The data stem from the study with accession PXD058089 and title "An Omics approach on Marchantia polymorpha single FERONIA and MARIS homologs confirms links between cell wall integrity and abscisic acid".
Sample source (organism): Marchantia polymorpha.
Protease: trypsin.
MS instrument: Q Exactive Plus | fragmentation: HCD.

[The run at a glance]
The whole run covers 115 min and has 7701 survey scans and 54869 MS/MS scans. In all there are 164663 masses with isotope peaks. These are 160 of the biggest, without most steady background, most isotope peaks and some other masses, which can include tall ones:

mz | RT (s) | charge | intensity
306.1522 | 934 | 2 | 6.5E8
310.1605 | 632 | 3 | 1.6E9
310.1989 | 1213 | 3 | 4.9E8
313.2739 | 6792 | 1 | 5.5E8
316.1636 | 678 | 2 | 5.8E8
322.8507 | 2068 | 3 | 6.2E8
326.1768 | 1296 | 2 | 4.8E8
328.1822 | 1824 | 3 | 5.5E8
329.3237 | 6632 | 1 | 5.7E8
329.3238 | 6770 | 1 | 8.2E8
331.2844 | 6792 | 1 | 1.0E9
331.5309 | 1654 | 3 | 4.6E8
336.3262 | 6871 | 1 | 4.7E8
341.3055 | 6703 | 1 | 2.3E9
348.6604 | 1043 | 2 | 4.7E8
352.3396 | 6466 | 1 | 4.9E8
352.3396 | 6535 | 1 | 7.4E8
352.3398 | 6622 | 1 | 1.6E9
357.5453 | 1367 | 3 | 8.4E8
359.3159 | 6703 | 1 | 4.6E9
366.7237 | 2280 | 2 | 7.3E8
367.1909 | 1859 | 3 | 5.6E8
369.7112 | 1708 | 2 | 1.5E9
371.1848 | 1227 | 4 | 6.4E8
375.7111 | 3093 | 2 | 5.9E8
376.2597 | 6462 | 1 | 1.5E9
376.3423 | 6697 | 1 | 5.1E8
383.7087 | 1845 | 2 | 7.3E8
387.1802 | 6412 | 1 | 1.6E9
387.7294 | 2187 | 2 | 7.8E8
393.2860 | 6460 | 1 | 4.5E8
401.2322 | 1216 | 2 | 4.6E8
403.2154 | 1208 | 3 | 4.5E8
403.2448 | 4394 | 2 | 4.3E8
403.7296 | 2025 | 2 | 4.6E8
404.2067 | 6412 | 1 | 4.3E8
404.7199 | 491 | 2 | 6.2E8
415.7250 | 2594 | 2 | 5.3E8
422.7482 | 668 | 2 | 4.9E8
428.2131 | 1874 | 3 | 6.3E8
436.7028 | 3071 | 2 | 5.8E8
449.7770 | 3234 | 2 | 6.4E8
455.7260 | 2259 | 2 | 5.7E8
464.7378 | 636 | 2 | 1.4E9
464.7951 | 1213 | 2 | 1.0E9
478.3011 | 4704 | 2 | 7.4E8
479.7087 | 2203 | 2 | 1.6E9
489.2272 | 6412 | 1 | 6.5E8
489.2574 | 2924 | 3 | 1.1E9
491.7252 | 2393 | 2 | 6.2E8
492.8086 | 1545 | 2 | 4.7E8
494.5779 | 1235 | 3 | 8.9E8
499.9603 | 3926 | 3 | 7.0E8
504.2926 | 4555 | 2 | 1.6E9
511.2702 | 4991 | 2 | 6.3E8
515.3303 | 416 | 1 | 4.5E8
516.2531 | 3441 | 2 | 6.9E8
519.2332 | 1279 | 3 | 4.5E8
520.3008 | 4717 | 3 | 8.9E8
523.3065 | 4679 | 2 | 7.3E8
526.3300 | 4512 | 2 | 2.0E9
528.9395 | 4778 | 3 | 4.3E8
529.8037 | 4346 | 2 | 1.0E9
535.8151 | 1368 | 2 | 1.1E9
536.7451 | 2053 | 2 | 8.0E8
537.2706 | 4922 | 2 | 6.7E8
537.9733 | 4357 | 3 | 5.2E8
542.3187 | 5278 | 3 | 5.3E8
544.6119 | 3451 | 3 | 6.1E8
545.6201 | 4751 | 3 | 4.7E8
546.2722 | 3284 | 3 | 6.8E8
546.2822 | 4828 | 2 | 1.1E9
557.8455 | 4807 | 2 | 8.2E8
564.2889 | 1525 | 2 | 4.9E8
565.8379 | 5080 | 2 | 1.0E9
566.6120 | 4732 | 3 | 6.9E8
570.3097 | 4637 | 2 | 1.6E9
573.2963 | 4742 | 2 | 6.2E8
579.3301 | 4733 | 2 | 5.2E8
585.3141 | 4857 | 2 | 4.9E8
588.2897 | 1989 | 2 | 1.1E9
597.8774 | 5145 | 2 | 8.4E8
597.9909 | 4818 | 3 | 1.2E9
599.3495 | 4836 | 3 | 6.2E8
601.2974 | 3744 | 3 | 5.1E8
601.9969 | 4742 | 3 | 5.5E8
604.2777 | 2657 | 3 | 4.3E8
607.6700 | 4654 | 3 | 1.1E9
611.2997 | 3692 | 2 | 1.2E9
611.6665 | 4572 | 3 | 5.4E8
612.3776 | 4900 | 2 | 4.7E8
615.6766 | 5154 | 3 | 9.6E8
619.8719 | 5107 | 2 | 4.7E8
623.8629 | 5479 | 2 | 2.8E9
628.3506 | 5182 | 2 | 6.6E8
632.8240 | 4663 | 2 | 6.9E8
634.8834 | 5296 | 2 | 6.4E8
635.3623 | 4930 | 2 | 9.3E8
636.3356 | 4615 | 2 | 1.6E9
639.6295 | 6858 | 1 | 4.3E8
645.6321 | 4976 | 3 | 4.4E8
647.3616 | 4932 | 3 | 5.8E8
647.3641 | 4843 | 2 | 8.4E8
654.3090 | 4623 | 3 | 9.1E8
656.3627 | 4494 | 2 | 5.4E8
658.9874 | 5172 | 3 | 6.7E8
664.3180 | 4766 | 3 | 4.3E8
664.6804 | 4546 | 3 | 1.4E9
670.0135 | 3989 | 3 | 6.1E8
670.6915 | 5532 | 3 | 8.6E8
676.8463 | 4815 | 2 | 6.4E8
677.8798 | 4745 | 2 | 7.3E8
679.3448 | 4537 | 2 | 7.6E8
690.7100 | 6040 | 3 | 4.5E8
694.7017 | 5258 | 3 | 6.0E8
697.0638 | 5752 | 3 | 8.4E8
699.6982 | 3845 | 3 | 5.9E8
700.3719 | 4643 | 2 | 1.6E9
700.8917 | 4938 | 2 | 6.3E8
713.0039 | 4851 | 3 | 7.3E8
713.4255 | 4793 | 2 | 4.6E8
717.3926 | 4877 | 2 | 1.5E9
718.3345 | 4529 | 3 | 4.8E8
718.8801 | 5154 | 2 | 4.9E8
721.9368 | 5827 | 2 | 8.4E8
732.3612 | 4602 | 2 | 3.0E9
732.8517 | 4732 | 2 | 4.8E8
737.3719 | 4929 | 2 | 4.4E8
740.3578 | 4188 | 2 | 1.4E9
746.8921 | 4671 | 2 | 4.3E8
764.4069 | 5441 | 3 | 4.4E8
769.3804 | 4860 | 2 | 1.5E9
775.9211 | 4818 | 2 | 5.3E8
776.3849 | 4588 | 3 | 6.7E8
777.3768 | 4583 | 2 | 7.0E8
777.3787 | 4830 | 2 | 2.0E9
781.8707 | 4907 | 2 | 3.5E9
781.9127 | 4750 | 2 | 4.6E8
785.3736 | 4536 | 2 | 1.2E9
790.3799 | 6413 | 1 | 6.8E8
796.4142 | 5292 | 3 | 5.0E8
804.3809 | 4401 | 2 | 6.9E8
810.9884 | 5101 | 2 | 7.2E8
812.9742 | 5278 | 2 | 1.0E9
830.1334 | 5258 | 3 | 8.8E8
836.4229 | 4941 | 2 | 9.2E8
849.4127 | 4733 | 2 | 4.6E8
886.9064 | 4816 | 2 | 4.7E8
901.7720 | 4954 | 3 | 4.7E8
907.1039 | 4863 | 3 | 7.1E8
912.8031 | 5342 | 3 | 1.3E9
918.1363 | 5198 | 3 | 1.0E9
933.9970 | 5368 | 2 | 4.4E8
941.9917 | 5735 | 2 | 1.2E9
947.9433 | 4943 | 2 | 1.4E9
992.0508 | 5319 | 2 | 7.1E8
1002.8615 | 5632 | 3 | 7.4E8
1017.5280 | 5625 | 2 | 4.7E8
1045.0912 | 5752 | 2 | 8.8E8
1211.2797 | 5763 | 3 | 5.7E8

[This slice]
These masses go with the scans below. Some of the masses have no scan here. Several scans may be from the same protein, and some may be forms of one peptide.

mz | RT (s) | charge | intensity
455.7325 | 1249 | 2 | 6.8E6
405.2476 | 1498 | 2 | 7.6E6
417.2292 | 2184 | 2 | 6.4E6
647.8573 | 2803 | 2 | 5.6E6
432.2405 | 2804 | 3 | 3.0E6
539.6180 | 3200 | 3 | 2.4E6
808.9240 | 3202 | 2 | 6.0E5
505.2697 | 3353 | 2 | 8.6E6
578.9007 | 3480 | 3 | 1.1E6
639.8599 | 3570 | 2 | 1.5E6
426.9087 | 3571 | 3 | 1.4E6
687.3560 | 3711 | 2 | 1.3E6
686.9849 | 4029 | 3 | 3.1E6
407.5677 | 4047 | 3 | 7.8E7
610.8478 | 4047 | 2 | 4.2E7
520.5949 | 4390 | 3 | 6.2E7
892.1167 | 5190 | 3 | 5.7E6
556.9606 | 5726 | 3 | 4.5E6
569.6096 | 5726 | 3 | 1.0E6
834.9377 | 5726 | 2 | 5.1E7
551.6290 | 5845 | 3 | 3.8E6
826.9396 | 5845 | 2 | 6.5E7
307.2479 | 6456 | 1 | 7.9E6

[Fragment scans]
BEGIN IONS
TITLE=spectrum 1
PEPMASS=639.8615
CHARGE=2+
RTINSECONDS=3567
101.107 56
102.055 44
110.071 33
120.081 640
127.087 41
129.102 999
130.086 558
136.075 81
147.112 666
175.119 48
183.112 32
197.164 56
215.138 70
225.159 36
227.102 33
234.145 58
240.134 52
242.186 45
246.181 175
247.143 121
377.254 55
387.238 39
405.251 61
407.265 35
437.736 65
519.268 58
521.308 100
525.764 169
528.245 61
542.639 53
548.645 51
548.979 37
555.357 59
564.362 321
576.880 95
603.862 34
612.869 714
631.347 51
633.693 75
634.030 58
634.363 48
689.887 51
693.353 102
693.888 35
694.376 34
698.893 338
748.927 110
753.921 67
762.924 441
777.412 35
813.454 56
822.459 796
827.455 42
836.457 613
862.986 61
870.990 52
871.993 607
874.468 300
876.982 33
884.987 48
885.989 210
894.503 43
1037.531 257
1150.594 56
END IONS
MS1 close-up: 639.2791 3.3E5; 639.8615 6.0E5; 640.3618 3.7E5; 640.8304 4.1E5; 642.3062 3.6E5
Shortlist:
1. KIYPAMVELSK: secure, 99%
Source protein: Thioredoxin domain-containing protein (Mp_3g22510, A0AAF6B3M6)
Identified fragments: 101.107 -> a(1) | 102.055 -> imm(E) | 129.102 -> y(1)-H2O | 130.086 -> y(1)-NH3 | 136.075 -> imm(Y) | 147.112 -> y(1) | 225.159 -> b(2)-NH3 | 234.145 -> y(2) | 242.186 -> b(2) | 377.254 -> a(3) | 387.238 -> b(3)-H2O | 405.251 -> b(3) | 437.736 -> y(8)^2 | 519.268 -> y(9)^2 | 528.245 -> internal PAMVE | 631.347 -> precursor-NH3^2 | 777.412 -> y(7) | 874.468 -> y(8) | 1037.531 -> y(9)

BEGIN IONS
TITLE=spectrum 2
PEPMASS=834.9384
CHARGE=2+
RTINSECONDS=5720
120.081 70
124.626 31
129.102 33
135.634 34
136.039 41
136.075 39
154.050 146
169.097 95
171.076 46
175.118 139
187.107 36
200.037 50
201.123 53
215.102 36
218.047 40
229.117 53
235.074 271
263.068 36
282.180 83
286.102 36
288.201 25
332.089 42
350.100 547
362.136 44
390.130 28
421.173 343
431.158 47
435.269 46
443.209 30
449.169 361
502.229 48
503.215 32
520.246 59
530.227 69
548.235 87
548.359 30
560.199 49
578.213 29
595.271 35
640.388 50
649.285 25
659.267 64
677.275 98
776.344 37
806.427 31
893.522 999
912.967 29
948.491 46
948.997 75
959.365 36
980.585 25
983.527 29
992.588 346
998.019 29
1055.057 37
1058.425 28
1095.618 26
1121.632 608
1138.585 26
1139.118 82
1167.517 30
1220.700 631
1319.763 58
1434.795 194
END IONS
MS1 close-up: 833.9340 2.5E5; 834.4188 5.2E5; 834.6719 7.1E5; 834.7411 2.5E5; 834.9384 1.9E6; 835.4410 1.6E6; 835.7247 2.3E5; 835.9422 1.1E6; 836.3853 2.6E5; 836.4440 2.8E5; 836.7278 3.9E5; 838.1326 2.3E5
Shortlist:
1. SM(ox)DVVEVPTFLFIR: secure, 99%
Source protein: Thioredoxin domain-containing protein (Mp_3g22510, A0AAF6B3M6)
Identified fragments: 120.081 -> imm(F) | 171.076 -> b(2)-CH4SO | 175.118 -> y(1) | 187.107 -> internal DV-CO | 201.123 -> internal VE-CO | 215.102 -> internal DV | 229.117 -> internal VE | 235.074 -> b(2) | 263.068 -> internal M(ox)D | 286.102 -> b(3)-CH4SO | 288.201 -> y(2) | 332.089 -> b(3)-H2O | 350.100 -> b(3) | 362.136 -> internal M(ox)DV | 421.173 -> a(4) | 431.158 -> b(4)-H2O | 435.269 -> y(3) | 443.209 -> internal DVVE | 449.169 -> b(4) | 530.227 -> b(5)-H2O | 548.235 -> b(5) | 548.359 -> y(4) | 649.285 -> a(6) | 659.267 -> b(6)-H2O | 677.275 -> b(6) | 776.344 -> b(7) | 893.522 -> y(7) | 992.588 -> y(8) | 1121.632 -> y(9) | 1220.700 -> y(10) | 1319.763 -> y(11) | 1434.795 -> y(12)

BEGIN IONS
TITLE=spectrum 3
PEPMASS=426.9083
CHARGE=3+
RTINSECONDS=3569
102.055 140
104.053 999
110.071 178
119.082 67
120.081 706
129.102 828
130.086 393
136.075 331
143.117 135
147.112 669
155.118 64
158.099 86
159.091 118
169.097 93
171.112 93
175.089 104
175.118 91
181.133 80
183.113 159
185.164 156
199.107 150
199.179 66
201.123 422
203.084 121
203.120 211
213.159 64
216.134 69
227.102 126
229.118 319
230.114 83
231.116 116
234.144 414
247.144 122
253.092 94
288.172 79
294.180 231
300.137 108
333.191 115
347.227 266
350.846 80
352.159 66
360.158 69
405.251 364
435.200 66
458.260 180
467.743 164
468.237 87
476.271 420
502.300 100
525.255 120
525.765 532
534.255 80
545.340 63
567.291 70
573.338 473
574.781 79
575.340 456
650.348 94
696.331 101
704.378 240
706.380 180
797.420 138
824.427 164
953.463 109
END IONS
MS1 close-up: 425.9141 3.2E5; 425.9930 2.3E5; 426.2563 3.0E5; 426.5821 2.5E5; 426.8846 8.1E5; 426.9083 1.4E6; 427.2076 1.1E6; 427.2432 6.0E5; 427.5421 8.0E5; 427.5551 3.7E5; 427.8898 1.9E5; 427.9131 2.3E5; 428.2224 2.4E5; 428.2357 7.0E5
The same neutral mass as scan 1, in a different charge state and at about the same time. Shared peaks include scan 1's b(3), y(1) and y(2).
Shortlist:
1. KIYPAMVELSK: secure, 99%
Source protein: Thioredoxin domain-containing protein (Mp_3g22510, A0AAF6B3M6)
Identified fragments: 102.055 -> imm(E) | 104.053 -> imm(M) | 129.102 -> y(1)-H2O | 130.086 -> y(1)-NH3 | 136.075 -> imm(Y) | 147.112 -> y(1) | 169.097 -> internal PA | 175.089 -> internal AM-CO | 183.113 -> internal LS-H2O | 201.123 -> internal LS | 203.084 -> internal AM | 203.120 -> internal MV-CO | 216.134 -> y(2)-H2O | 229.118 -> internal VE | 231.116 -> internal MV | 234.144 -> y(2) | 288.172 -> y(5)^2 | 300.137 -> internal PAM | 347.227 -> y(3) | 360.158 -> internal MVE | 405.251 -> b(3) | 458.260 -> y(4)-H2O | 476.271 -> y(4) | 502.300 -> b(4) | 545.340 -> a(5) | 567.291 -> y(10)-NH3^2 | 573.338 -> b(5) | 575.340 -> y(5) | 704.378 -> b(6) | 706.380 -> y(6)

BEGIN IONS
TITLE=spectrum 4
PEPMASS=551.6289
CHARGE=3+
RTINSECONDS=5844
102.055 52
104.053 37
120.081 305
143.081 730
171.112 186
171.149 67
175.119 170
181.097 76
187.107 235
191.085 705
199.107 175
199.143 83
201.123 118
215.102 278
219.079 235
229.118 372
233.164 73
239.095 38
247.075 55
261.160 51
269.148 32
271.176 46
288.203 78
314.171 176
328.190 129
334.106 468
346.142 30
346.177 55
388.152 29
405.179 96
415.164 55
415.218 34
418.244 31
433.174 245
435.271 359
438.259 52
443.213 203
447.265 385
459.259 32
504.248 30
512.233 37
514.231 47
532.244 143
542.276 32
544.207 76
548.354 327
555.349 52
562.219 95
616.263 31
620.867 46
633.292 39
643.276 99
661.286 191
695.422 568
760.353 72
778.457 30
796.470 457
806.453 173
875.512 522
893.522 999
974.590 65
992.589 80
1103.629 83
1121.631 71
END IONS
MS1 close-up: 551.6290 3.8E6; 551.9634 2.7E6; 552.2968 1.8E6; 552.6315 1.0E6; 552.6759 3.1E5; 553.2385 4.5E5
Relative to scan 2, this peptide measures about 16.00 Da lighter. The peaks in common include that scan's y(1), y(2), y(3), y(4), y(7), y(8) and y(9). Shifted by that mass: that scan's b(2) to 219.079, b(3) to 334.106, b(4) to 433.174, b(5) to 532.244, b(6) to 661.286.
Shortlist:
1. SMDVVEVPTFLFIR: secure, 99%
Source protein: Thioredoxin domain-containing protein (Mp_3g22510, A0AAF6B3M6)
Identified fragments: 102.055 -> imm(E) | 104.053 -> imm(M) | 120.081 -> imm(F) | 171.112 -> internal PT-CO | 171.149 -> internal VV-CO | 175.119 -> y(1) | 181.097 -> internal PT-H2O | 187.107 -> internal DV-CO | 191.085 -> a(2) | 199.107 -> internal PT | 199.143 -> internal VV | 201.123 -> internal VE-CO | 215.102 -> internal DV | 219.079 -> b(2) | 229.118 -> internal VE | 233.164 -> internal FL-CO | 247.075 -> internal MD | 261.160 -> internal FL | 271.176 -> y(2)-NH3 | 288.203 -> y(2) | 314.171 -> internal DVV | 334.106 -> b(3) | 346.142 -> internal MDV | 346.177 -> internal PTF | 405.179 -> a(4) | 415.164 -> b(4)-H2O | 418.244 -> y(3)-NH3 | 433.174 -> b(4) | 435.271 -> y(3) | 438.259 -> y(7)-H2O^2 | 443.213 -> internal DVVE | 447.265 -> y(7)^2 | 459.259 -> internal PTFL | 504.248 -> a(5) | 514.231 -> b(5)-H2O | 532.244 -> b(5) | 548.354 -> y(4) | 633.292 -> a(6) | 643.276 -> b(6)-H2O | 661.286 -> b(6) | 695.422 -> y(5) | 760.353 -> b(7) | 778.457 -> y(6)-H2O | 796.470 -> y(6) | 875.512 -> y(7)-H2O | 893.522 -> y(7) | 992.589 -> y(8) | 1103.629 -> y(9)-H2O | 1121.631 -> y(9)

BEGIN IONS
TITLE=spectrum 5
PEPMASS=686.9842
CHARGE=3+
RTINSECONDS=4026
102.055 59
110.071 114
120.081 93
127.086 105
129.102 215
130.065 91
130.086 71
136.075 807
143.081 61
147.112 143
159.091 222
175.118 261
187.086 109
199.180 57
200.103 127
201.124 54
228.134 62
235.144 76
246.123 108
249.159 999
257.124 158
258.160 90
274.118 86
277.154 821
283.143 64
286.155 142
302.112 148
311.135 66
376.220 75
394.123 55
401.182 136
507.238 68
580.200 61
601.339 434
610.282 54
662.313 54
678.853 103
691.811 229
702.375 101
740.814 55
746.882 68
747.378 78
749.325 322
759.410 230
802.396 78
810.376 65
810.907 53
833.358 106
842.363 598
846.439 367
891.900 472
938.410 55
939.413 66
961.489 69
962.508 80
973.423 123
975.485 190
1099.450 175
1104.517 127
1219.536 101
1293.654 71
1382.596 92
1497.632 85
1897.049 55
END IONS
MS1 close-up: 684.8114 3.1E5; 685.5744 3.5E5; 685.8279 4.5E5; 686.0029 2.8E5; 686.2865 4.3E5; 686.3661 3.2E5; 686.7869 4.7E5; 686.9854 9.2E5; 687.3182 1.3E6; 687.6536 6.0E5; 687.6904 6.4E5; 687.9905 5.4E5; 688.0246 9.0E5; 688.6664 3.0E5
Shortlist:
1. IYVWDYDEESGTPSNKR: secure, 99%
Source protein: SMP-30/Gluconolactonase/LRE-like region domain-containing protein (AXG93_4751s1120, A0A176VF38)
Identified fragments: 102.055 -> imm(E) | 136.075 -> imm(Y) | 159.091 -> imm(W) | 175.118 -> y(1) | 249.159 -> a(2) | 258.160 -> internal VW-CO | 274.118 -> internal WD-CO | 277.154 -> b(2) | 286.155 -> internal VW | 302.112 -> internal WD | 376.220 -> b(3) | 394.123 -> internal DYD | 401.182 -> internal VWD | 580.200 -> internal WDYD | 601.339 -> y(5) | 610.282 -> y(11)^2 | 691.811 -> y(12)^2 | 740.814 -> y(13)-NH3^2 | 749.325 -> y(13)^2 | 759.410 -> y(7) | 833.358 -> y(14)-H2O^2 | 842.363 -> y(14)^2 | 846.439 -> y(8) | 891.900 -> y(15)^2 | 973.423 -> y(16)^2 | 975.485 -> y(9) | 1104.517 -> y(10) | 1219.536 -> y(11) | 1382.596 -> y(12) | 1497.632 -> y(13)

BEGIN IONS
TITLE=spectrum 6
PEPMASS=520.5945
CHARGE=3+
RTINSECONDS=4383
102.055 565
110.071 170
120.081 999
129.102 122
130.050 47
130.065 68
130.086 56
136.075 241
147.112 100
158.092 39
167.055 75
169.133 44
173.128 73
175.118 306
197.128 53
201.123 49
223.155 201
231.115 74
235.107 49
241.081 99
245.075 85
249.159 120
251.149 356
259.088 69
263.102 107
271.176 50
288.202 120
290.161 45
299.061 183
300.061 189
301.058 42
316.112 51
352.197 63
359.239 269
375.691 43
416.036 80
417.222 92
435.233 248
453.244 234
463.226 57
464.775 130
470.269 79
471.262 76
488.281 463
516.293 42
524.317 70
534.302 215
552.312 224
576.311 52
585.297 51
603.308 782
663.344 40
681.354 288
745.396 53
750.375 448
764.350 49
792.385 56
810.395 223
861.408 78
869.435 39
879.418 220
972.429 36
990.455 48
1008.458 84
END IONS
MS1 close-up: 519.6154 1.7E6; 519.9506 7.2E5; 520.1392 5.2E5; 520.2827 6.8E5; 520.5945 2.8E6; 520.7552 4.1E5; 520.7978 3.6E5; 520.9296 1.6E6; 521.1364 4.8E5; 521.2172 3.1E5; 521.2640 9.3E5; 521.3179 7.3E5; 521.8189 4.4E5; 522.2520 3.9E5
Shortlist:
1. HITTVEEFDEALR: secure, 99%
Source protein: Thioredoxin domain-containing protein (Mp_3g22510, A0AAF6B3M6)
Identified fragments: 102.055 -> imm(E) | 110.071 -> imm(H) | 120.081 -> imm(F) | 158.092 -> y(1)-NH3 | 173.128 -> internal TV-CO | 175.118 -> y(1) | 201.123 -> internal TV | 223.155 -> a(2) | 235.107 -> internal FD-CO | 245.075 -> internal DE | 251.149 -> b(2) | 263.102 -> internal FD | 271.176 -> y(2)-NH3 | 288.202 -> y(2) | 316.112 -> internal DEA | 352.197 -> b(3) | 359.239 -> y(3) | 375.691 -> y(6)^2 | 435.233 -> b(4)-H2O | 453.244 -> b(4) | 470.269 -> y(4)-H2O | 488.281 -> y(4) | 524.317 -> a(5) | 534.302 -> b(5)-H2O | 552.312 -> b(5) | 585.297 -> y(5)-H2O | 603.308 -> y(5) | 663.344 -> b(6)-H2O | 681.354 -> b(6) | 750.375 -> y(6) | 792.385 -> b(7)-H2O | 810.395 -> b(7) | 861.408 -> y(7)-H2O | 879.418 -> y(7) | 990.455 -> y(8)-H2O | 1008.458 -> y(8)

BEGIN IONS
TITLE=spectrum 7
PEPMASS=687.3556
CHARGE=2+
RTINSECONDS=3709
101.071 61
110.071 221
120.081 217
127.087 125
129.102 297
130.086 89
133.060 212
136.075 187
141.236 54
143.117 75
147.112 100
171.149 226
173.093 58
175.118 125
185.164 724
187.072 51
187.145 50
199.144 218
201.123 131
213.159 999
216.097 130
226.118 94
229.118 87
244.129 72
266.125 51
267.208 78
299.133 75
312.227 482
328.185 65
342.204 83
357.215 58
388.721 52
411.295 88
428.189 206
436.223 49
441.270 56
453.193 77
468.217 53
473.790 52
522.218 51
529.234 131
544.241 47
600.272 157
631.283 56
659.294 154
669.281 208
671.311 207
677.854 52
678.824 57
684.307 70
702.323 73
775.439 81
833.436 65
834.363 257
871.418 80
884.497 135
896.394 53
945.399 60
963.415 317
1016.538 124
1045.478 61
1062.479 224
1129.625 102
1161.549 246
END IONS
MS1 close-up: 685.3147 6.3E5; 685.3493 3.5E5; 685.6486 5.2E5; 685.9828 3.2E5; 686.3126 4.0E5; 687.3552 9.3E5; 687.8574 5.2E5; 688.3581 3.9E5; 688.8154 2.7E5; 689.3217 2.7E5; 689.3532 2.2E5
Shortlist:
1. LVVVEYAATHSAN: secure, 99%
Source protein: Thioredoxin domain-containing protein (Mp_3g22510, A0AAF6B3M6)
Identified fragments: 110.071 -> imm(H) | 133.060 -> y(1) | 136.075 -> imm(Y) | 171.149 -> internal VV-CO | 173.093 -> internal AT | 185.164 -> a(2) | 187.072 -> y(2)-NH3 | 199.144 -> internal VV | 201.123 -> internal VE-CO | 213.159 -> b(2) | 226.118 -> internal AAT-H2O | 229.118 -> internal VE | 244.129 -> internal AAT | 312.227 -> b(3) | 328.185 -> internal VVE | 411.295 -> b(4) | 428.189 -> y(4) | 529.234 -> y(5) | 600.272 -> y(6) | 671.311 -> y(7) | 945.399 -> y(9)-H2O | 963.415 -> y(9) | 1062.479 -> y(10) | 1161.549 -> y(11)

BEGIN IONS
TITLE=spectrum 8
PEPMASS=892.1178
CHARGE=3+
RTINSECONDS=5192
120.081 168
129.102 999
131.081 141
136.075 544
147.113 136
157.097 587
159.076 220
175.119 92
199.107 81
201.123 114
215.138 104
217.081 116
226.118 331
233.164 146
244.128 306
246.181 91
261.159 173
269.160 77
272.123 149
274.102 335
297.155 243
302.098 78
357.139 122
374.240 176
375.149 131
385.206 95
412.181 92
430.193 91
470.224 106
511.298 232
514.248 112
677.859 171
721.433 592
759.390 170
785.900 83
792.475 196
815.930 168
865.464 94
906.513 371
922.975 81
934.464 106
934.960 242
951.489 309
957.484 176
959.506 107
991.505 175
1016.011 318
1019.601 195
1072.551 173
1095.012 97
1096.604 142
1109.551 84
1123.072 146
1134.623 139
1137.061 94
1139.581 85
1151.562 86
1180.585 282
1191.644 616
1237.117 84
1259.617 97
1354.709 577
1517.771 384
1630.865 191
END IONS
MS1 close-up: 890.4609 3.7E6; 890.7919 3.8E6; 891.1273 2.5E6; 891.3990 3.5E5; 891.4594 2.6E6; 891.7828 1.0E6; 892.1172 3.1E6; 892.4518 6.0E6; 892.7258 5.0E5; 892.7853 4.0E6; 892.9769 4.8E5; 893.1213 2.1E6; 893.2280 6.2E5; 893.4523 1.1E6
Shortlist:
1. GVSADTLEGDVLYYGDINAPIHQVK: secure, 99%
Source protein: Thioredoxin domain-containing protein (Mp_3g22510, A0AAF6B3M6)
Identified fragments: 129.102 -> a(2) | 131.081 -> internal SA-CO | 136.075 -> imm(Y) | 147.113 -> y(1) | 157.097 -> b(2) | 159.076 -> internal SA | 215.138 -> internal TL | 217.081 -> internal DT | 226.118 -> b(3)-H2O | 244.128 -> b(3) | 246.181 -> y(2) | 272.123 -> internal GDV | 274.102 -> internal SAD | 297.155 -> b(4)-H2O | 302.098 -> internal EGD | 374.240 -> y(3) | 375.149 -> internal SADT | 385.206 -> internal GDVL | 412.181 -> b(5)-H2O | 430.193 -> b(5) | 511.298 -> y(4) | 677.859 -> y(12)^2 | 721.433 -> y(6) | 759.390 -> y(13)^2 | 792.475 -> y(7) | 815.930 -> y(14)^2 | 865.464 -> y(15)^2 | 906.513 -> y(8) | 922.975 -> y(16)^2 | 951.489 -> y(17)^2 | 1016.011 -> y(18)^2 | 1019.601 -> y(9) | 1072.551 -> y(19)^2 | 1123.072 -> y(20)^2 | 1134.623 -> y(10) | 1180.585 -> y(21)^2 | 1191.644 -> y(11) | 1259.617 -> y(23)^2 | 1354.709 -> y(12) | 1517.771 -> y(13) | 1630.865 -> y(14)

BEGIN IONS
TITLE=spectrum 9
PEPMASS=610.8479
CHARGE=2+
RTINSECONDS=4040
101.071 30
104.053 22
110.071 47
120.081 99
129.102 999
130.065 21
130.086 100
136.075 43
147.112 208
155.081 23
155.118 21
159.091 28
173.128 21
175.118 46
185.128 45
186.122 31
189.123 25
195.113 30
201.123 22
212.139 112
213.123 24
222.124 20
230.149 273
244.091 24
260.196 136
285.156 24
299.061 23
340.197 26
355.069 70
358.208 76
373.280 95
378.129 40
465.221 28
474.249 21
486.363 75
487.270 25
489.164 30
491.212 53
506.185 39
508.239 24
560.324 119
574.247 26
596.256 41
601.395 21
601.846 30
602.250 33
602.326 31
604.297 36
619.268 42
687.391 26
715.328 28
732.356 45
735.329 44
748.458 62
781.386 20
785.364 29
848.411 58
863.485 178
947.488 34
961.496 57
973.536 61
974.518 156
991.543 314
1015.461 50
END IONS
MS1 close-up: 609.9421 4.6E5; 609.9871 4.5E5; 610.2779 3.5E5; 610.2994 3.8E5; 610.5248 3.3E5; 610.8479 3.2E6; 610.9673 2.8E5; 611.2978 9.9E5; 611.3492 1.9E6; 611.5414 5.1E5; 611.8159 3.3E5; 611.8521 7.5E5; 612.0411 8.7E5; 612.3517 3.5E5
Shortlist:
1. TKQDFDILLK: secure, 99%
Source protein: Thioredoxin domain-containing protein (Mp_3g22510, A0AAF6B3M6)
Identified fragments: 101.071 -> imm(Q) | 120.081 -> imm(F) | 129.102 -> y(1)-H2O | 130.086 -> y(1)-NH3 | 147.112 -> y(1) | 212.139 -> b(2)-H2O | 213.123 -> b(2)-NH3 | 230.149 -> b(2) | 244.091 -> internal QD | 260.196 -> y(2) | 340.197 -> b(3)-H2O | 358.208 -> b(3) | 373.280 -> y(3) | 378.129 -> internal DFD | 486.363 -> y(4) | 487.270 -> y(8)-H2O^2 | 491.212 -> internal DFDI | 506.185 -> internal QDFD | 560.324 -> y(9)^2 | 601.395 -> y(5) | 601.846 -> precursor-H2O^2 | 735.329 -> b(6) | 748.458 -> y(6) | 848.411 -> b(7) | 863.485 -> y(7) | 961.496 -> b(8) | 973.536 -> y(8)-H2O | 974.518 -> y(8)-NH3 | 991.543 -> y(8)

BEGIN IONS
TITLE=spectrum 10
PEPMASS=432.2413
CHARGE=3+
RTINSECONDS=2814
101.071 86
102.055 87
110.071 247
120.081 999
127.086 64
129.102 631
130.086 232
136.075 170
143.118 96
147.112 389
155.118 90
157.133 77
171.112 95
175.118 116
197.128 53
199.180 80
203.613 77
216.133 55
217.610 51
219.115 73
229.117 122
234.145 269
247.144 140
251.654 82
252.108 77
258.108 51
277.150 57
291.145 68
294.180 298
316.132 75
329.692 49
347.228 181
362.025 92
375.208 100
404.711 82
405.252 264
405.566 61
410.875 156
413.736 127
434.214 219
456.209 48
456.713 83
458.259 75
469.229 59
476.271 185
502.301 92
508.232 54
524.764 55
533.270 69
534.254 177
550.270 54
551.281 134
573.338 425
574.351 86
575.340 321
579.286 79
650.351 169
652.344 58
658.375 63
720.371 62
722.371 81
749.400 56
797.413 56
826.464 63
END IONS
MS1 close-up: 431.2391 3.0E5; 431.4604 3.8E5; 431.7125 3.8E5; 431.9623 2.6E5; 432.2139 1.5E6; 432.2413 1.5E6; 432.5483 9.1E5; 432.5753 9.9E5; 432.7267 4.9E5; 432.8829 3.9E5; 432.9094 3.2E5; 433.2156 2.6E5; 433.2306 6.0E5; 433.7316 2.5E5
Relative to scan 1, this peptide measures about 15.99 Da heavier. The peaks in common include scan 1's b(3), y(1) and y(2).
Shortlist:
1. KIYPAM(ox)VELSK: secure, 99%
Source protein: Thioredoxin domain-containing protein (Mp_3g22510, A0AAF6B3M6)
Identified fragments: 102.055 -> imm(E) | 129.102 -> y(1)-H2O | 130.086 -> y(1)-NH3 | 136.075 -> imm(Y) | 147.112 -> y(1) | 216.133 -> y(2)-H2O | 234.145 -> y(2) | 251.654 -> b(4)^2 | 316.132 -> internal PAM(ox) | 347.228 -> y(3) | 405.252 -> b(3) | 458.259 -> y(4)-H2O | 476.271 -> y(4) | 502.301 -> b(4) | 573.338 -> b(5) | 575.340 -> y(5) | 658.375 -> y(6)-CH4SO | 720.371 -> b(6) | 722.371 -> y(6) | 826.464 -> y(8)-CH4SO

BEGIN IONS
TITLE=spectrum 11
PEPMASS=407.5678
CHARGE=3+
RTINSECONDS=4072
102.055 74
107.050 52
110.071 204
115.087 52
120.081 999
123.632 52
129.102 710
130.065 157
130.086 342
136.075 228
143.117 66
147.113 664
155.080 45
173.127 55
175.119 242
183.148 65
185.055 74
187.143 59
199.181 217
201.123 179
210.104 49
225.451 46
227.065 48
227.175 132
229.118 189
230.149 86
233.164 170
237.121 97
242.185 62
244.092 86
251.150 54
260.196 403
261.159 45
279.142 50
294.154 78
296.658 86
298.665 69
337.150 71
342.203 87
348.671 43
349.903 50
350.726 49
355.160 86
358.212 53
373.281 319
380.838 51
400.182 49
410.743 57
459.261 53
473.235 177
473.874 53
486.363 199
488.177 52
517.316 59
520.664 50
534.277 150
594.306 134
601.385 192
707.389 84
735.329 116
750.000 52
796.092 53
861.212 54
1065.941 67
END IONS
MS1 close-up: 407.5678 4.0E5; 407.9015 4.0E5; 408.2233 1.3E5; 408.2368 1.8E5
Same neutral mass as scan 9, in a different charge state. The peaks in common include that scan's b(2), b(6), y(1), y(2), y(3), y(4) and y(5).
Shortlist:
1. TKQDFDILLK: secure, 99%
Source protein: Thioredoxin domain-containing protein (Mp_3g22510, A0AAF6B3M6)
Identified fragments: 120.081 -> imm(F) | 129.102 -> y(1)-H2O | 130.086 -> y(1)-NH3 | 147.113 -> y(1) | 187.143 -> y(3)^2 | 199.181 -> internal IL-CO | 201.123 -> internal DI-CO | 227.175 -> internal IL | 229.118 -> internal DI | 230.149 -> b(2) | 237.121 -> b(4)^2 | 242.185 -> y(2)-H2O | 244.092 -> internal QD | 260.196 -> y(2) | 342.203 -> internal DIL | 373.281 -> y(3) | 473.235 -> b(4) | 486.363 -> y(4) | 601.385 -> y(5) | 735.329 -> b(6)

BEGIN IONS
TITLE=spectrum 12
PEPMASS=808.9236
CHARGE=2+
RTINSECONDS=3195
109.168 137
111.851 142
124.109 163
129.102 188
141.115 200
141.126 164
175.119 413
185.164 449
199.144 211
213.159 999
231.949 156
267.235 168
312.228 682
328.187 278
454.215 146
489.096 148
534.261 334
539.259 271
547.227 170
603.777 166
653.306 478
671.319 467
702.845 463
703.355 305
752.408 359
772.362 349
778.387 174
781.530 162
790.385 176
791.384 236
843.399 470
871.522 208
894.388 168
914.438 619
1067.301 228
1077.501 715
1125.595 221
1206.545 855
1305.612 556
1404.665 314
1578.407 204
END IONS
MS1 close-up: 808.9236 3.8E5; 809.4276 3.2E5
Against scan 7, this peptide measures about 243.14 Da heavier. Shared peaks include that scan's b(2) and b(3). Moved by the same mass: that scan's y(4) to 671.319 (y(6) here), y(5) to 772.362 (y(7) here), y(6) to 843.399 (y(8) here), y(7) to 914.438 (y(9) here), y(9) to 1206.545 (y(11) here).
Shortlist:
1. LVVVEYAATHSANSR: secure, 99%
Source protein: Thioredoxin domain-containing protein (Mp_3g22510, A0AAF6B3M6)
Identified fragments: 175.119 -> y(1) | 185.164 -> a(2) | 199.144 -> internal VV | 213.159 -> b(2) | 312.228 -> b(3) | 328.187 -> internal VVE | 534.261 -> y(5) | 539.259 -> y(10)^2 | 603.777 -> y(11)^2 | 653.306 -> y(12)^2 | 671.319 -> y(6) | 702.845 -> y(13)^2 | 772.362 -> y(7) | 843.399 -> y(8) | 914.438 -> y(9) | 1077.501 -> y(10) | 1206.545 -> y(11) | 1305.612 -> y(12) | 1404.665 -> y(13)

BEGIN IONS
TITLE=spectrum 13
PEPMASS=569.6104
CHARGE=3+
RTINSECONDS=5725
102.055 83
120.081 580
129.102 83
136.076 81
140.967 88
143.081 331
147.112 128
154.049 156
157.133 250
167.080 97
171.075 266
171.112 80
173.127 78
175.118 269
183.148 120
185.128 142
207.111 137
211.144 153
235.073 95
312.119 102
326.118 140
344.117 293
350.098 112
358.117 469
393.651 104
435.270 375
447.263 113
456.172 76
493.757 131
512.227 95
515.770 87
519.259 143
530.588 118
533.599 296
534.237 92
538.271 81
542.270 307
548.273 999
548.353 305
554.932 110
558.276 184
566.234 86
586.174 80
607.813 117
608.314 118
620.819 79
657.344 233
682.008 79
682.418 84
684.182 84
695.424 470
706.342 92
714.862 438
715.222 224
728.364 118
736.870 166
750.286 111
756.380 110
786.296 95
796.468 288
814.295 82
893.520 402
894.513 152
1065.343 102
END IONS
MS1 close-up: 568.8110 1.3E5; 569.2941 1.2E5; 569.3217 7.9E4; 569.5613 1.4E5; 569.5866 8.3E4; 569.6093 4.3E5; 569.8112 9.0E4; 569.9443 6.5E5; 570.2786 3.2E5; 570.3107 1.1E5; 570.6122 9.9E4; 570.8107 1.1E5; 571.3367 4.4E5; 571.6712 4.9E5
Relative to scan 2, this peptide measures about 37.95 Da heavier. The peaks in common include scan 2's b(2), b(3), y(1), y(3), y(4) and y(7). Moved by the same mass: scan 2's b(6) to 715.222, b(7) to 814.295.
Shortlist:
1. SM(ox)DVVEVPTFLFIR, carrying a calcium ion in place of two protons (+37.947 Da) at an undetermined site: probable, 90%
Source protein: Thioredoxin domain-containing protein (Mp_3g22510, A0AAF6B3M6)
Identified fragments: 120.081 -> imm(F) | 171.075 -> b(2)-CH4SO | 175.118 -> y(1) | 235.073 -> b(2) | 350.098 -> b(3) | 435.270 -> y(3) | 447.263 -> y(7)^2 | 548.273 -> precursor-CH4SO^3 | 548.353 -> y(4) | 620.819 -> y(10)-H2O^2 | 695.424 -> y(5) | 715.222 -> b(6) | 728.364 -> y(12)-NH3^2 | 736.870 -> y(12)^2 | 786.296 -> a(7) | 796.468 -> y(6) | 814.295 -> b(7) | 893.520 -> y(7)

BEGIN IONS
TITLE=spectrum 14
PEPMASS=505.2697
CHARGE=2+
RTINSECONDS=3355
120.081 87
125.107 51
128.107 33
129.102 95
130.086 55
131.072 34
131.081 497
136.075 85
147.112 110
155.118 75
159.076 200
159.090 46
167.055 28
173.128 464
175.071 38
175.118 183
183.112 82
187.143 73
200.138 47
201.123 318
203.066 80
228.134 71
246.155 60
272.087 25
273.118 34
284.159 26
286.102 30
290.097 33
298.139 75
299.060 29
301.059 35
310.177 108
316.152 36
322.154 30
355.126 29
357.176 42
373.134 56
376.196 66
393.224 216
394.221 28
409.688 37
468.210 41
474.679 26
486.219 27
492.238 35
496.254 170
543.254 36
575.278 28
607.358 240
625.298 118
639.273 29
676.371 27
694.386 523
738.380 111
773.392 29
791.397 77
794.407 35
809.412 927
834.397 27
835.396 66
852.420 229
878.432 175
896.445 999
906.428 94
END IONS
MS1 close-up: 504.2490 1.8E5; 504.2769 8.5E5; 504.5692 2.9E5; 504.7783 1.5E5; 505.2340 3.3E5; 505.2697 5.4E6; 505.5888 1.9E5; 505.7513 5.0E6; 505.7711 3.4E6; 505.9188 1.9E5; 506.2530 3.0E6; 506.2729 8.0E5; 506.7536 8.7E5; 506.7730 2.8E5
Shortlist:
1. LSDSTIFAR: secure, 99%
Source protein: Thioredoxin domain-containing protein (Mp_3g22510, A0AAF6B3M6)
Identified fragments: 120.081 -> imm(F) | 173.128 -> a(2) | 175.071 -> internal SD-CO | 175.118 -> y(1) | 183.112 -> b(2)-H2O | 201.123 -> b(2) | 203.066 -> internal SD | 246.155 -> y(2) | 272.087 -> internal SDS-H2O | 290.097 -> internal SDS | 298.139 -> b(3)-H2O | 316.152 -> b(3) | 376.196 -> y(3)-NH3 | 393.224 -> y(3) | 486.219 -> b(5)-H2O | 607.358 -> y(5) | 676.371 -> y(6)-H2O | 694.386 -> y(6) | 791.397 -> y(7)-H2O | 809.412 -> y(7) | 878.432 -> y(8)-H2O | 896.445 -> y(8)
Probable second peptide in the scan: SANLEWYK (2+, m/z 505.75): 147.112 -> y(1) | 159.076 -> b(2) | 273.118 -> b(3) | 310.177 -> y(2) | 496.254 -> y(3) | 625.298 -> y(4) | 738.380 -> y(5) | 852.420 -> y(6)

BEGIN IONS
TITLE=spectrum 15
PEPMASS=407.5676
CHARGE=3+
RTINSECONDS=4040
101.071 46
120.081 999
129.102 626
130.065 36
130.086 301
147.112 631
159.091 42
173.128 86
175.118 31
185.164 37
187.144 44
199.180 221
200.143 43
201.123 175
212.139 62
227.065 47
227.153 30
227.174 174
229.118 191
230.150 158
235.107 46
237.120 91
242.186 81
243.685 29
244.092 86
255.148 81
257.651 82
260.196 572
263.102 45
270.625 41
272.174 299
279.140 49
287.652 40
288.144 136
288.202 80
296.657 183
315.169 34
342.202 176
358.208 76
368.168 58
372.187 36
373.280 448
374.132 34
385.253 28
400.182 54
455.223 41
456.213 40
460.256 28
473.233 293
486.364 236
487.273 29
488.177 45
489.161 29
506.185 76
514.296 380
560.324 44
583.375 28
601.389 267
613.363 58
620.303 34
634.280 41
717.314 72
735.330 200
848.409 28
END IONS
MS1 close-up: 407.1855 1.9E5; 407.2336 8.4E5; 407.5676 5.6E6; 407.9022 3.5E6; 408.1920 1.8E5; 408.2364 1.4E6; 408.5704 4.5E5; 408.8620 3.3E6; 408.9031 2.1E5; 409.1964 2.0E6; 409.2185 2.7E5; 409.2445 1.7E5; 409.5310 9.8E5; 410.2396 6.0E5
The same neutral mass as scan 9, at another charge and at about the same time. Recurring here: that scan's b(6), b(7), y(1), y(2), y(3), y(4), y(5) and y(9)^2.
Shortlist:
1. TKQDFDILLK: secure, 99%
Source protein: Thioredoxin domain-containing protein (Mp_3g22510, A0AAF6B3M6)
Identified fragments: 101.071 -> imm(Q) | 120.081 -> imm(F) | 129.102 -> y(1)-H2O | 130.086 -> y(1)-NH3 | 147.112 -> y(1) | 187.144 -> y(3)^2 | 199.180 -> internal IL-CO | 201.123 -> internal DI-CO | 212.139 -> b(2)-H2O | 227.174 -> internal IL | 229.118 -> internal DI | 230.150 -> b(2) | 235.107 -> internal DF-CO | 237.120 -> b(4)^2 | 242.186 -> y(2)-H2O | 243.685 -> y(4)^2 | 244.092 -> internal QD | 260.196 -> y(2) | 263.102 -> internal DF | 342.202 -> internal DIL | 358.208 -> b(3) | 368.168 -> b(6)^2 | 372.187 -> internal KQD | 373.280 -> y(3) | 455.223 -> b(4)-H2O | 473.233 -> b(4) | 486.364 -> y(4) | 487.273 -> y(8)-H2O^2 | 506.185 -> internal QDFD | 560.324 -> y(9)^2 | 583.375 -> y(5)-H2O | 601.389 -> y(5) | 620.303 -> b(5) | 717.314 -> b(6)-H2O | 735.330 -> b(6) | 848.409 -> b(7)

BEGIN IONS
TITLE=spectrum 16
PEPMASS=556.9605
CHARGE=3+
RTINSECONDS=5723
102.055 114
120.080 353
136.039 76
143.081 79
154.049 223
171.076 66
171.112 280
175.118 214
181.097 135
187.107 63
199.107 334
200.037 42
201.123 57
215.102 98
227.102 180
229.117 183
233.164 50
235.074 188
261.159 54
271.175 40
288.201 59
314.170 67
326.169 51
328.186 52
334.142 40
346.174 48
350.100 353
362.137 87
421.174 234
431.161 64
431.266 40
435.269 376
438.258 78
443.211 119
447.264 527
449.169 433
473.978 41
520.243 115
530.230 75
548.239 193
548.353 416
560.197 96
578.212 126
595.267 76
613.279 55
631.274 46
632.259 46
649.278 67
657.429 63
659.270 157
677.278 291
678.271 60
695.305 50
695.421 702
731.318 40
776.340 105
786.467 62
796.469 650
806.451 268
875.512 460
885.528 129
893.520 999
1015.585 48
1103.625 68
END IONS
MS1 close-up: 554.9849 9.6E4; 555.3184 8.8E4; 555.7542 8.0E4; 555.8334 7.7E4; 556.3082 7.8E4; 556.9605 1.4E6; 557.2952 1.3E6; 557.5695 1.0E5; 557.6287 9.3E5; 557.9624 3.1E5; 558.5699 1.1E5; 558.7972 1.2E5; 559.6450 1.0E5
The same neutral mass as scan 2, in a different charge state and at about the same time. Recurring here: scan 2's b(5), b(6), b(7), y(1), y(2), y(3), y(4) and y(7).
Shortlist:
1. SM(ox)DVVEVPTFLFIR: secure, 99%
Source protein: Thioredoxin domain-containing protein (Mp_3g22510, A0AAF6B3M6)
Identified fragments: 102.055 -> imm(E) | 120.080 -> imm(F) | 171.076 -> b(2)-CH4SO | 171.112 -> internal PT-CO | 175.118 -> y(1) | 181.097 -> internal PT-H2O | 187.107 -> internal DV-CO | 199.107 -> internal PT | 201.123 -> internal VE-CO | 215.102 -> internal DV | 229.117 -> internal VE | 233.164 -> internal FL-CO | 235.074 -> b(2) | 261.159 -> internal FL | 271.175 -> y(2)-NH3 | 288.201 -> y(2) | 314.170 -> internal DVV | 326.169 -> internal EVP | 328.186 -> internal VVE | 346.174 -> internal PTF | 350.100 -> b(3) | 362.137 -> internal M(ox)DV | 421.174 -> a(4) | 431.161 -> b(4)-H2O | 435.269 -> y(3) | 438.258 -> y(7)-H2O^2 | 443.211 -> internal DVVE | 447.264 -> y(7)^2 | 449.169 -> b(4) | 520.243 -> a(5) | 530.230 -> b(5)-H2O | 548.239 -> b(5) | 548.353 -> y(4) | 613.279 -> b(6)-CH4SO | 659.270 -> b(6)-H2O | 677.278 -> b(6) | 695.421 -> y(5) | 776.340 -> b(7) | 796.469 -> y(6) | 875.512 -> y(7)-H2O | 893.520 -> y(7) | 1103.625 -> y(9)-H2O

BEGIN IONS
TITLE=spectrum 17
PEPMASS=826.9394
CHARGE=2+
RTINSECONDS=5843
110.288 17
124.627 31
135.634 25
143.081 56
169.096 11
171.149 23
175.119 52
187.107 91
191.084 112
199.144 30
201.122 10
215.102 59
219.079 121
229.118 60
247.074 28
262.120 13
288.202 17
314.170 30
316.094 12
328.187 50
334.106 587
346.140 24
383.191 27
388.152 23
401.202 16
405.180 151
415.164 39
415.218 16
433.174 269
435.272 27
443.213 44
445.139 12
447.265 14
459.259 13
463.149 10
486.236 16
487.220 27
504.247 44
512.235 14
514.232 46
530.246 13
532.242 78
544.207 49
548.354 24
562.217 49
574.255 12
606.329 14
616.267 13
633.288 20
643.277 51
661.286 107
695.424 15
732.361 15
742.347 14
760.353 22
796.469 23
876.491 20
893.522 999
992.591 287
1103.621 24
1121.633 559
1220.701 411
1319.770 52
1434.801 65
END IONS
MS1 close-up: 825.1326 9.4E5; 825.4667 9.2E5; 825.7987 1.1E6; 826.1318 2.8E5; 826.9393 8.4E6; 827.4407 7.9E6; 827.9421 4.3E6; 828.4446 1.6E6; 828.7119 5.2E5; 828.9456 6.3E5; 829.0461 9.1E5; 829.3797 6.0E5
Same neutral mass as scan 4, in a different charge state and at about the same time. Recurring here: that scan's y(3), y(4), y(5), y(6), y(7), y(7)^2, y(8) and y(9).
Shortlist:
1. SMDVVEVPTFLFIR: secure, 99%
Source protein: Thioredoxin domain-containing protein (Mp_3g22510, A0AAF6B3M6)
Identified fragments: 171.149 -> internal VV-CO | 175.119 -> y(1) | 187.107 -> internal DV-CO | 191.084 -> a(2) | 199.144 -> internal VV | 201.122 -> internal VE-CO | 215.102 -> internal DV | 219.079 -> b(2) | 229.118 -> internal VE | 247.074 -> internal MD | 288.202 -> y(2) | 314.170 -> internal DVV | 316.094 -> b(3)-H2O | 328.187 -> internal VVE | 334.106 -> b(3) | 346.140 -> internal MDV | 405.180 -> a(4) | 415.164 -> b(4)-H2O | 433.174 -> b(4) | 435.272 -> y(3) | 443.213 -> internal DVVE | 447.265 -> y(7)^2 | 459.259 -> internal PTFL | 504.247 -> a(5) | 514.232 -> b(5)-H2O | 532.242 -> b(5) | 548.354 -> y(4) | 606.329 -> internal PTFLF | 633.288 -> a(6) | 643.277 -> b(6)-H2O | 661.286 -> b(6) | 695.424 -> y(5) | 732.361 -> a(7) | 742.347 -> b(7)-H2O | 760.353 -> b(7) | 796.469 -> y(6) | 876.491 -> y(7)-NH3 | 893.522 -> y(7) | 992.591 -> y(8) | 1103.621 -> y(9)-H2O | 1121.633 -> y(9) | 1220.701 -> y(10) | 1319.770 -> y(11) | 1434.801 -> y(12)

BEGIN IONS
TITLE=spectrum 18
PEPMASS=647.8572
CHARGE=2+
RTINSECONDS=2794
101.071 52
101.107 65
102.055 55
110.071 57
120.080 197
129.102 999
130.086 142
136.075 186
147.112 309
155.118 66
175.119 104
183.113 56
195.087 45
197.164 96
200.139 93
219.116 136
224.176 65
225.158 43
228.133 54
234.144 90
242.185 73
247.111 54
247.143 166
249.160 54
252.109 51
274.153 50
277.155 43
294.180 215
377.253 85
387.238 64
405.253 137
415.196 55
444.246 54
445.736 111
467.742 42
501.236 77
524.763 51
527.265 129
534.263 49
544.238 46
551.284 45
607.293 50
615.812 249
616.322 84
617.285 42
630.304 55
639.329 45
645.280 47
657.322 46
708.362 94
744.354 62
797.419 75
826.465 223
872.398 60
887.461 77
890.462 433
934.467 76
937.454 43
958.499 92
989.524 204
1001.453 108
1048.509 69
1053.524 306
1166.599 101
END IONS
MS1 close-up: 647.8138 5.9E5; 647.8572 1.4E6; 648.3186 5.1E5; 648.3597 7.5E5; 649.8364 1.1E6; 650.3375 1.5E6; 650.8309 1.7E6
Same neutral mass as scan 10, at another charge and at about the same time. The peaks in common include that scan's b(3), y(1) and y(2).
Shortlist:
1. KIYPAM(ox)VELSK: secure, 99%
Source protein: Thioredoxin domain-containing protein (Mp_3g22510, A0AAF6B3M6)
Identified fragments: 101.107 -> a(1) | 102.055 -> imm(E) | 129.102 -> y(1)-H2O | 130.086 -> y(1)-NH3 | 136.075 -> imm(Y) | 147.112 -> y(1) | 224.176 -> b(2)-H2O | 225.158 -> b(2)-NH3 | 234.144 -> y(2) | 242.185 -> b(2) | 377.253 -> a(3) | 387.238 -> b(3)-H2O | 405.253 -> b(3) | 415.196 -> internal PAM(ox)V | 445.736 -> y(8)^2 | 527.265 -> y(9)^2 | 544.238 -> internal PAM(ox)VE | 657.322 -> internal PAM(ox)VEL | 826.465 -> y(8)-CH4SO | 890.462 -> y(8) | 989.524 -> y(9)-CH4SO | 1053.524 -> y(9) | 1166.599 -> y(10)

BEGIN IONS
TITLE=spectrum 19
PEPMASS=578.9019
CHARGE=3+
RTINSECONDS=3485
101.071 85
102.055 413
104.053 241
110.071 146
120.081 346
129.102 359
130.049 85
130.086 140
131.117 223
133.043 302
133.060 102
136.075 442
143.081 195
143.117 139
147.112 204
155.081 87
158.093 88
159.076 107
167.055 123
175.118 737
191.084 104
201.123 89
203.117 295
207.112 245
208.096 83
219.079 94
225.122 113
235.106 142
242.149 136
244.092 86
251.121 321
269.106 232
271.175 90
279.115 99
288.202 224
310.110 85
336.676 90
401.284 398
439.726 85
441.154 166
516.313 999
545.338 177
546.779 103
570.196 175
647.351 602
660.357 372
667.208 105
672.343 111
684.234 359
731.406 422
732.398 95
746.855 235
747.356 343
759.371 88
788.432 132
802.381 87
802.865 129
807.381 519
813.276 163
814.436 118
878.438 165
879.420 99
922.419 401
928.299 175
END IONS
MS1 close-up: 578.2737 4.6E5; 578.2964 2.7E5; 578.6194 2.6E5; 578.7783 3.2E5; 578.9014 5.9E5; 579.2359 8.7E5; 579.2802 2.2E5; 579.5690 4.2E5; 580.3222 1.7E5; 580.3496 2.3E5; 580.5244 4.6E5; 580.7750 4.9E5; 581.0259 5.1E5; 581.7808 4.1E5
Shortlist:
1. MHGDENEDC(cam)MDLLR: secure, 99%
Source protein: Thioredoxin domain-containing protein (Mp_3g22510, A0AAF6B3M6)
Identified fragments: 102.055 -> imm(E) | 104.053 -> imm(M) | 110.071 -> imm(H) | 133.043 -> imm(C(cam)) | 158.093 -> y(1)-NH3 | 175.118 -> y(1) | 244.092 -> internal EN | 269.106 -> b(2) | 271.175 -> y(2)-NH3 | 288.202 -> y(2) | 401.284 -> y(3) | 441.154 -> b(4) | 516.313 -> y(4) | 570.196 -> b(5) | 647.351 -> y(5) | 667.208 -> b(6)-NH3 | 684.234 -> b(6) | 807.381 -> y(6) | 813.276 -> b(7) | 922.419 -> y(7) | 928.299 -> b(8)

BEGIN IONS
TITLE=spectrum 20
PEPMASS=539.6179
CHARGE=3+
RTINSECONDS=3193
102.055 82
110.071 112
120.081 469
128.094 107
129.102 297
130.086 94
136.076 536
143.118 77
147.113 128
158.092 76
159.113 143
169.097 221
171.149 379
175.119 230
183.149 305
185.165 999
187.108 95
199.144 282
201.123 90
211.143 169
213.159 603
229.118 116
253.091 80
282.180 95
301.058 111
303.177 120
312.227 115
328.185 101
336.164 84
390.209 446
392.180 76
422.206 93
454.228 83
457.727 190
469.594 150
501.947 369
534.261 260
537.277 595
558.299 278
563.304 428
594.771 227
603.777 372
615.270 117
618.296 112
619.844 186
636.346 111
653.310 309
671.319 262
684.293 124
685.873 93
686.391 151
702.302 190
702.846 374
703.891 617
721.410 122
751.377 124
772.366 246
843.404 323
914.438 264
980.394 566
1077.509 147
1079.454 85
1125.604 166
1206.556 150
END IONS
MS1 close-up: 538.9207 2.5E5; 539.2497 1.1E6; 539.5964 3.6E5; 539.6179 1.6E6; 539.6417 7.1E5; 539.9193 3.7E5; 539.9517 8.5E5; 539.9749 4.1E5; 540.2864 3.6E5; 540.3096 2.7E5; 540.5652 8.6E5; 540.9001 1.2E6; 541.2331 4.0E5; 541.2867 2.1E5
Same neutral mass as scan 12, in a different charge state and at about the same time. The peaks in common include scan 12's y(7), y(8), y(9), y(10), y(11), y(11)^2, y(12)^2 and y(13)^2.
Shortlist:
1. LVVVEYAATHSANSR: secure, 99%
Source protein: Thioredoxin domain-containing protein (Mp_3g22510, A0AAF6B3M6)
Identified fragments: 102.055 -> imm(E) | 110.071 -> imm(H) | 136.076 -> imm(Y) | 158.092 -> y(1)-NH3 | 171.149 -> internal VV-CO | 175.119 -> y(1) | 185.165 -> a(2) | 199.144 -> internal VV | 201.123 -> internal VE-CO | 213.159 -> b(2) | 229.118 -> internal VE | 312.227 -> b(3) | 328.185 -> internal VVE | 336.164 -> y(6)^2 | 392.180 -> internal VEY | 422.206 -> y(8)^2 | 457.727 -> y(9)^2 | 534.261 -> y(5) | 594.771 -> y(11)-H2O^2 | 603.777 -> y(11)^2 | 653.310 -> y(12)^2 | 671.319 -> y(6) | 702.846 -> y(13)^2 | 772.366 -> y(7) | 843.404 -> y(8) | 914.438 -> y(9) | 1077.509 -> y(10) | 1206.556 -> y(11)
Probable second peptide in the scan: AREEESYDVFSAGR (3+, m/z 539.25): 303.177 -> y(3) | 390.209 -> y(4) | 537.277 -> y(5) | 615.270 -> b(5) | 636.346 -> y(6) | 702.302 -> b(6) | 980.394 -> b(8) | 1079.454 -> b(9)

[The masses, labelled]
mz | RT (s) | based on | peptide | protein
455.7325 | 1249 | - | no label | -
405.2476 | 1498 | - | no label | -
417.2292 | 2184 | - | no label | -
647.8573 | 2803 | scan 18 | KIYPAM(ox)VELSK | Thioredoxin domain-containing protein (A0AAF6B3M6)
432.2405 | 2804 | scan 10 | KIYPAM(ox)VELSK | Thioredoxin domain-containing protein (A0AAF6B3M6)
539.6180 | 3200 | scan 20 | LVVVEYAATHSANSR | Thioredoxin domain-containing protein (A0AAF6B3M6)
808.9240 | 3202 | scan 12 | LVVVEYAATHSANSR | Thioredoxin domain-containing protein (A0AAF6B3M6)
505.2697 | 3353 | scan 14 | LSDSTIFAR | Thioredoxin domain-containing protein (A0AAF6B3M6)
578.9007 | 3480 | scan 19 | MHGDENEDC(cam)MDLLR | Thioredoxin domain-containing protein (A0AAF6B3M6)
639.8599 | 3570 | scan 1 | KIYPAMVELSK | Thioredoxin domain-containing protein (A0AAF6B3M6)
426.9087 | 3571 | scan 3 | KIYPAMVELSK | Thioredoxin domain-containing protein (A0AAF6B3M6)
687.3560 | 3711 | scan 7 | LVVVEYAATHSAN | Thioredoxin domain-containing protein (A0AAF6B3M6)
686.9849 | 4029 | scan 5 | IYVWDYDEESGTPSNKR | SMP-30/Gluconolactonase/LRE-like region domain-containing protein (A0A176VF38)
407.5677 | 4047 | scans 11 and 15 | TKQDFDILLK | Thioredoxin domain-containing protein (A0AAF6B3M6)
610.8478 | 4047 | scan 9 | TKQDFDILLK | Thioredoxin domain-containing protein (A0AAF6B3M6)
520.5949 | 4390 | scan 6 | HITTVEEFDEALR | Thioredoxin domain-containing protein (A0AAF6B3M6)
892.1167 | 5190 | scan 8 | GVSADTLEGDVLYYGDINAPIHQVK | Thioredoxin domain-containing protein (A0AAF6B3M6)
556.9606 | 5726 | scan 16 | SM(ox)DVVEVPTFLFIR | Thioredoxin domain-containing protein (A0AAF6B3M6)
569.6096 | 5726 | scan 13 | SM(ox)DVVEVPTFLFIR, carrying a calcium ion in place of two protons (+37.947 Da) at an undetermined site | Thioredoxin domain-containing protein (A0AAF6B3M6)
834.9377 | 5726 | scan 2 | SM(ox)DVVEVPTFLFIR | Thioredoxin domain-containing protein (A0AAF6B3M6)
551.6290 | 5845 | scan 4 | SMDVVEVPTFLFIR | Thioredoxin domain-containing protein (A0AAF6B3M6)
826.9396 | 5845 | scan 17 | SMDVVEVPTFLFIR | Thioredoxin domain-containing protein (A0AAF6B3M6)
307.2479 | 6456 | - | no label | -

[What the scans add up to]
- Scans 1, 2, 3, 4, 6, 7, 8, 9, 10, 11, 12, 13, 14, 15, 16, 17, 18, 19 and 20: 9 peptides of Thioredoxin domain-containing protein (Mp_3g22510, A0AAF6B3M6). These scans cover residues 105-117, 123-148, 195-229 and 264-300 of its 330 residues.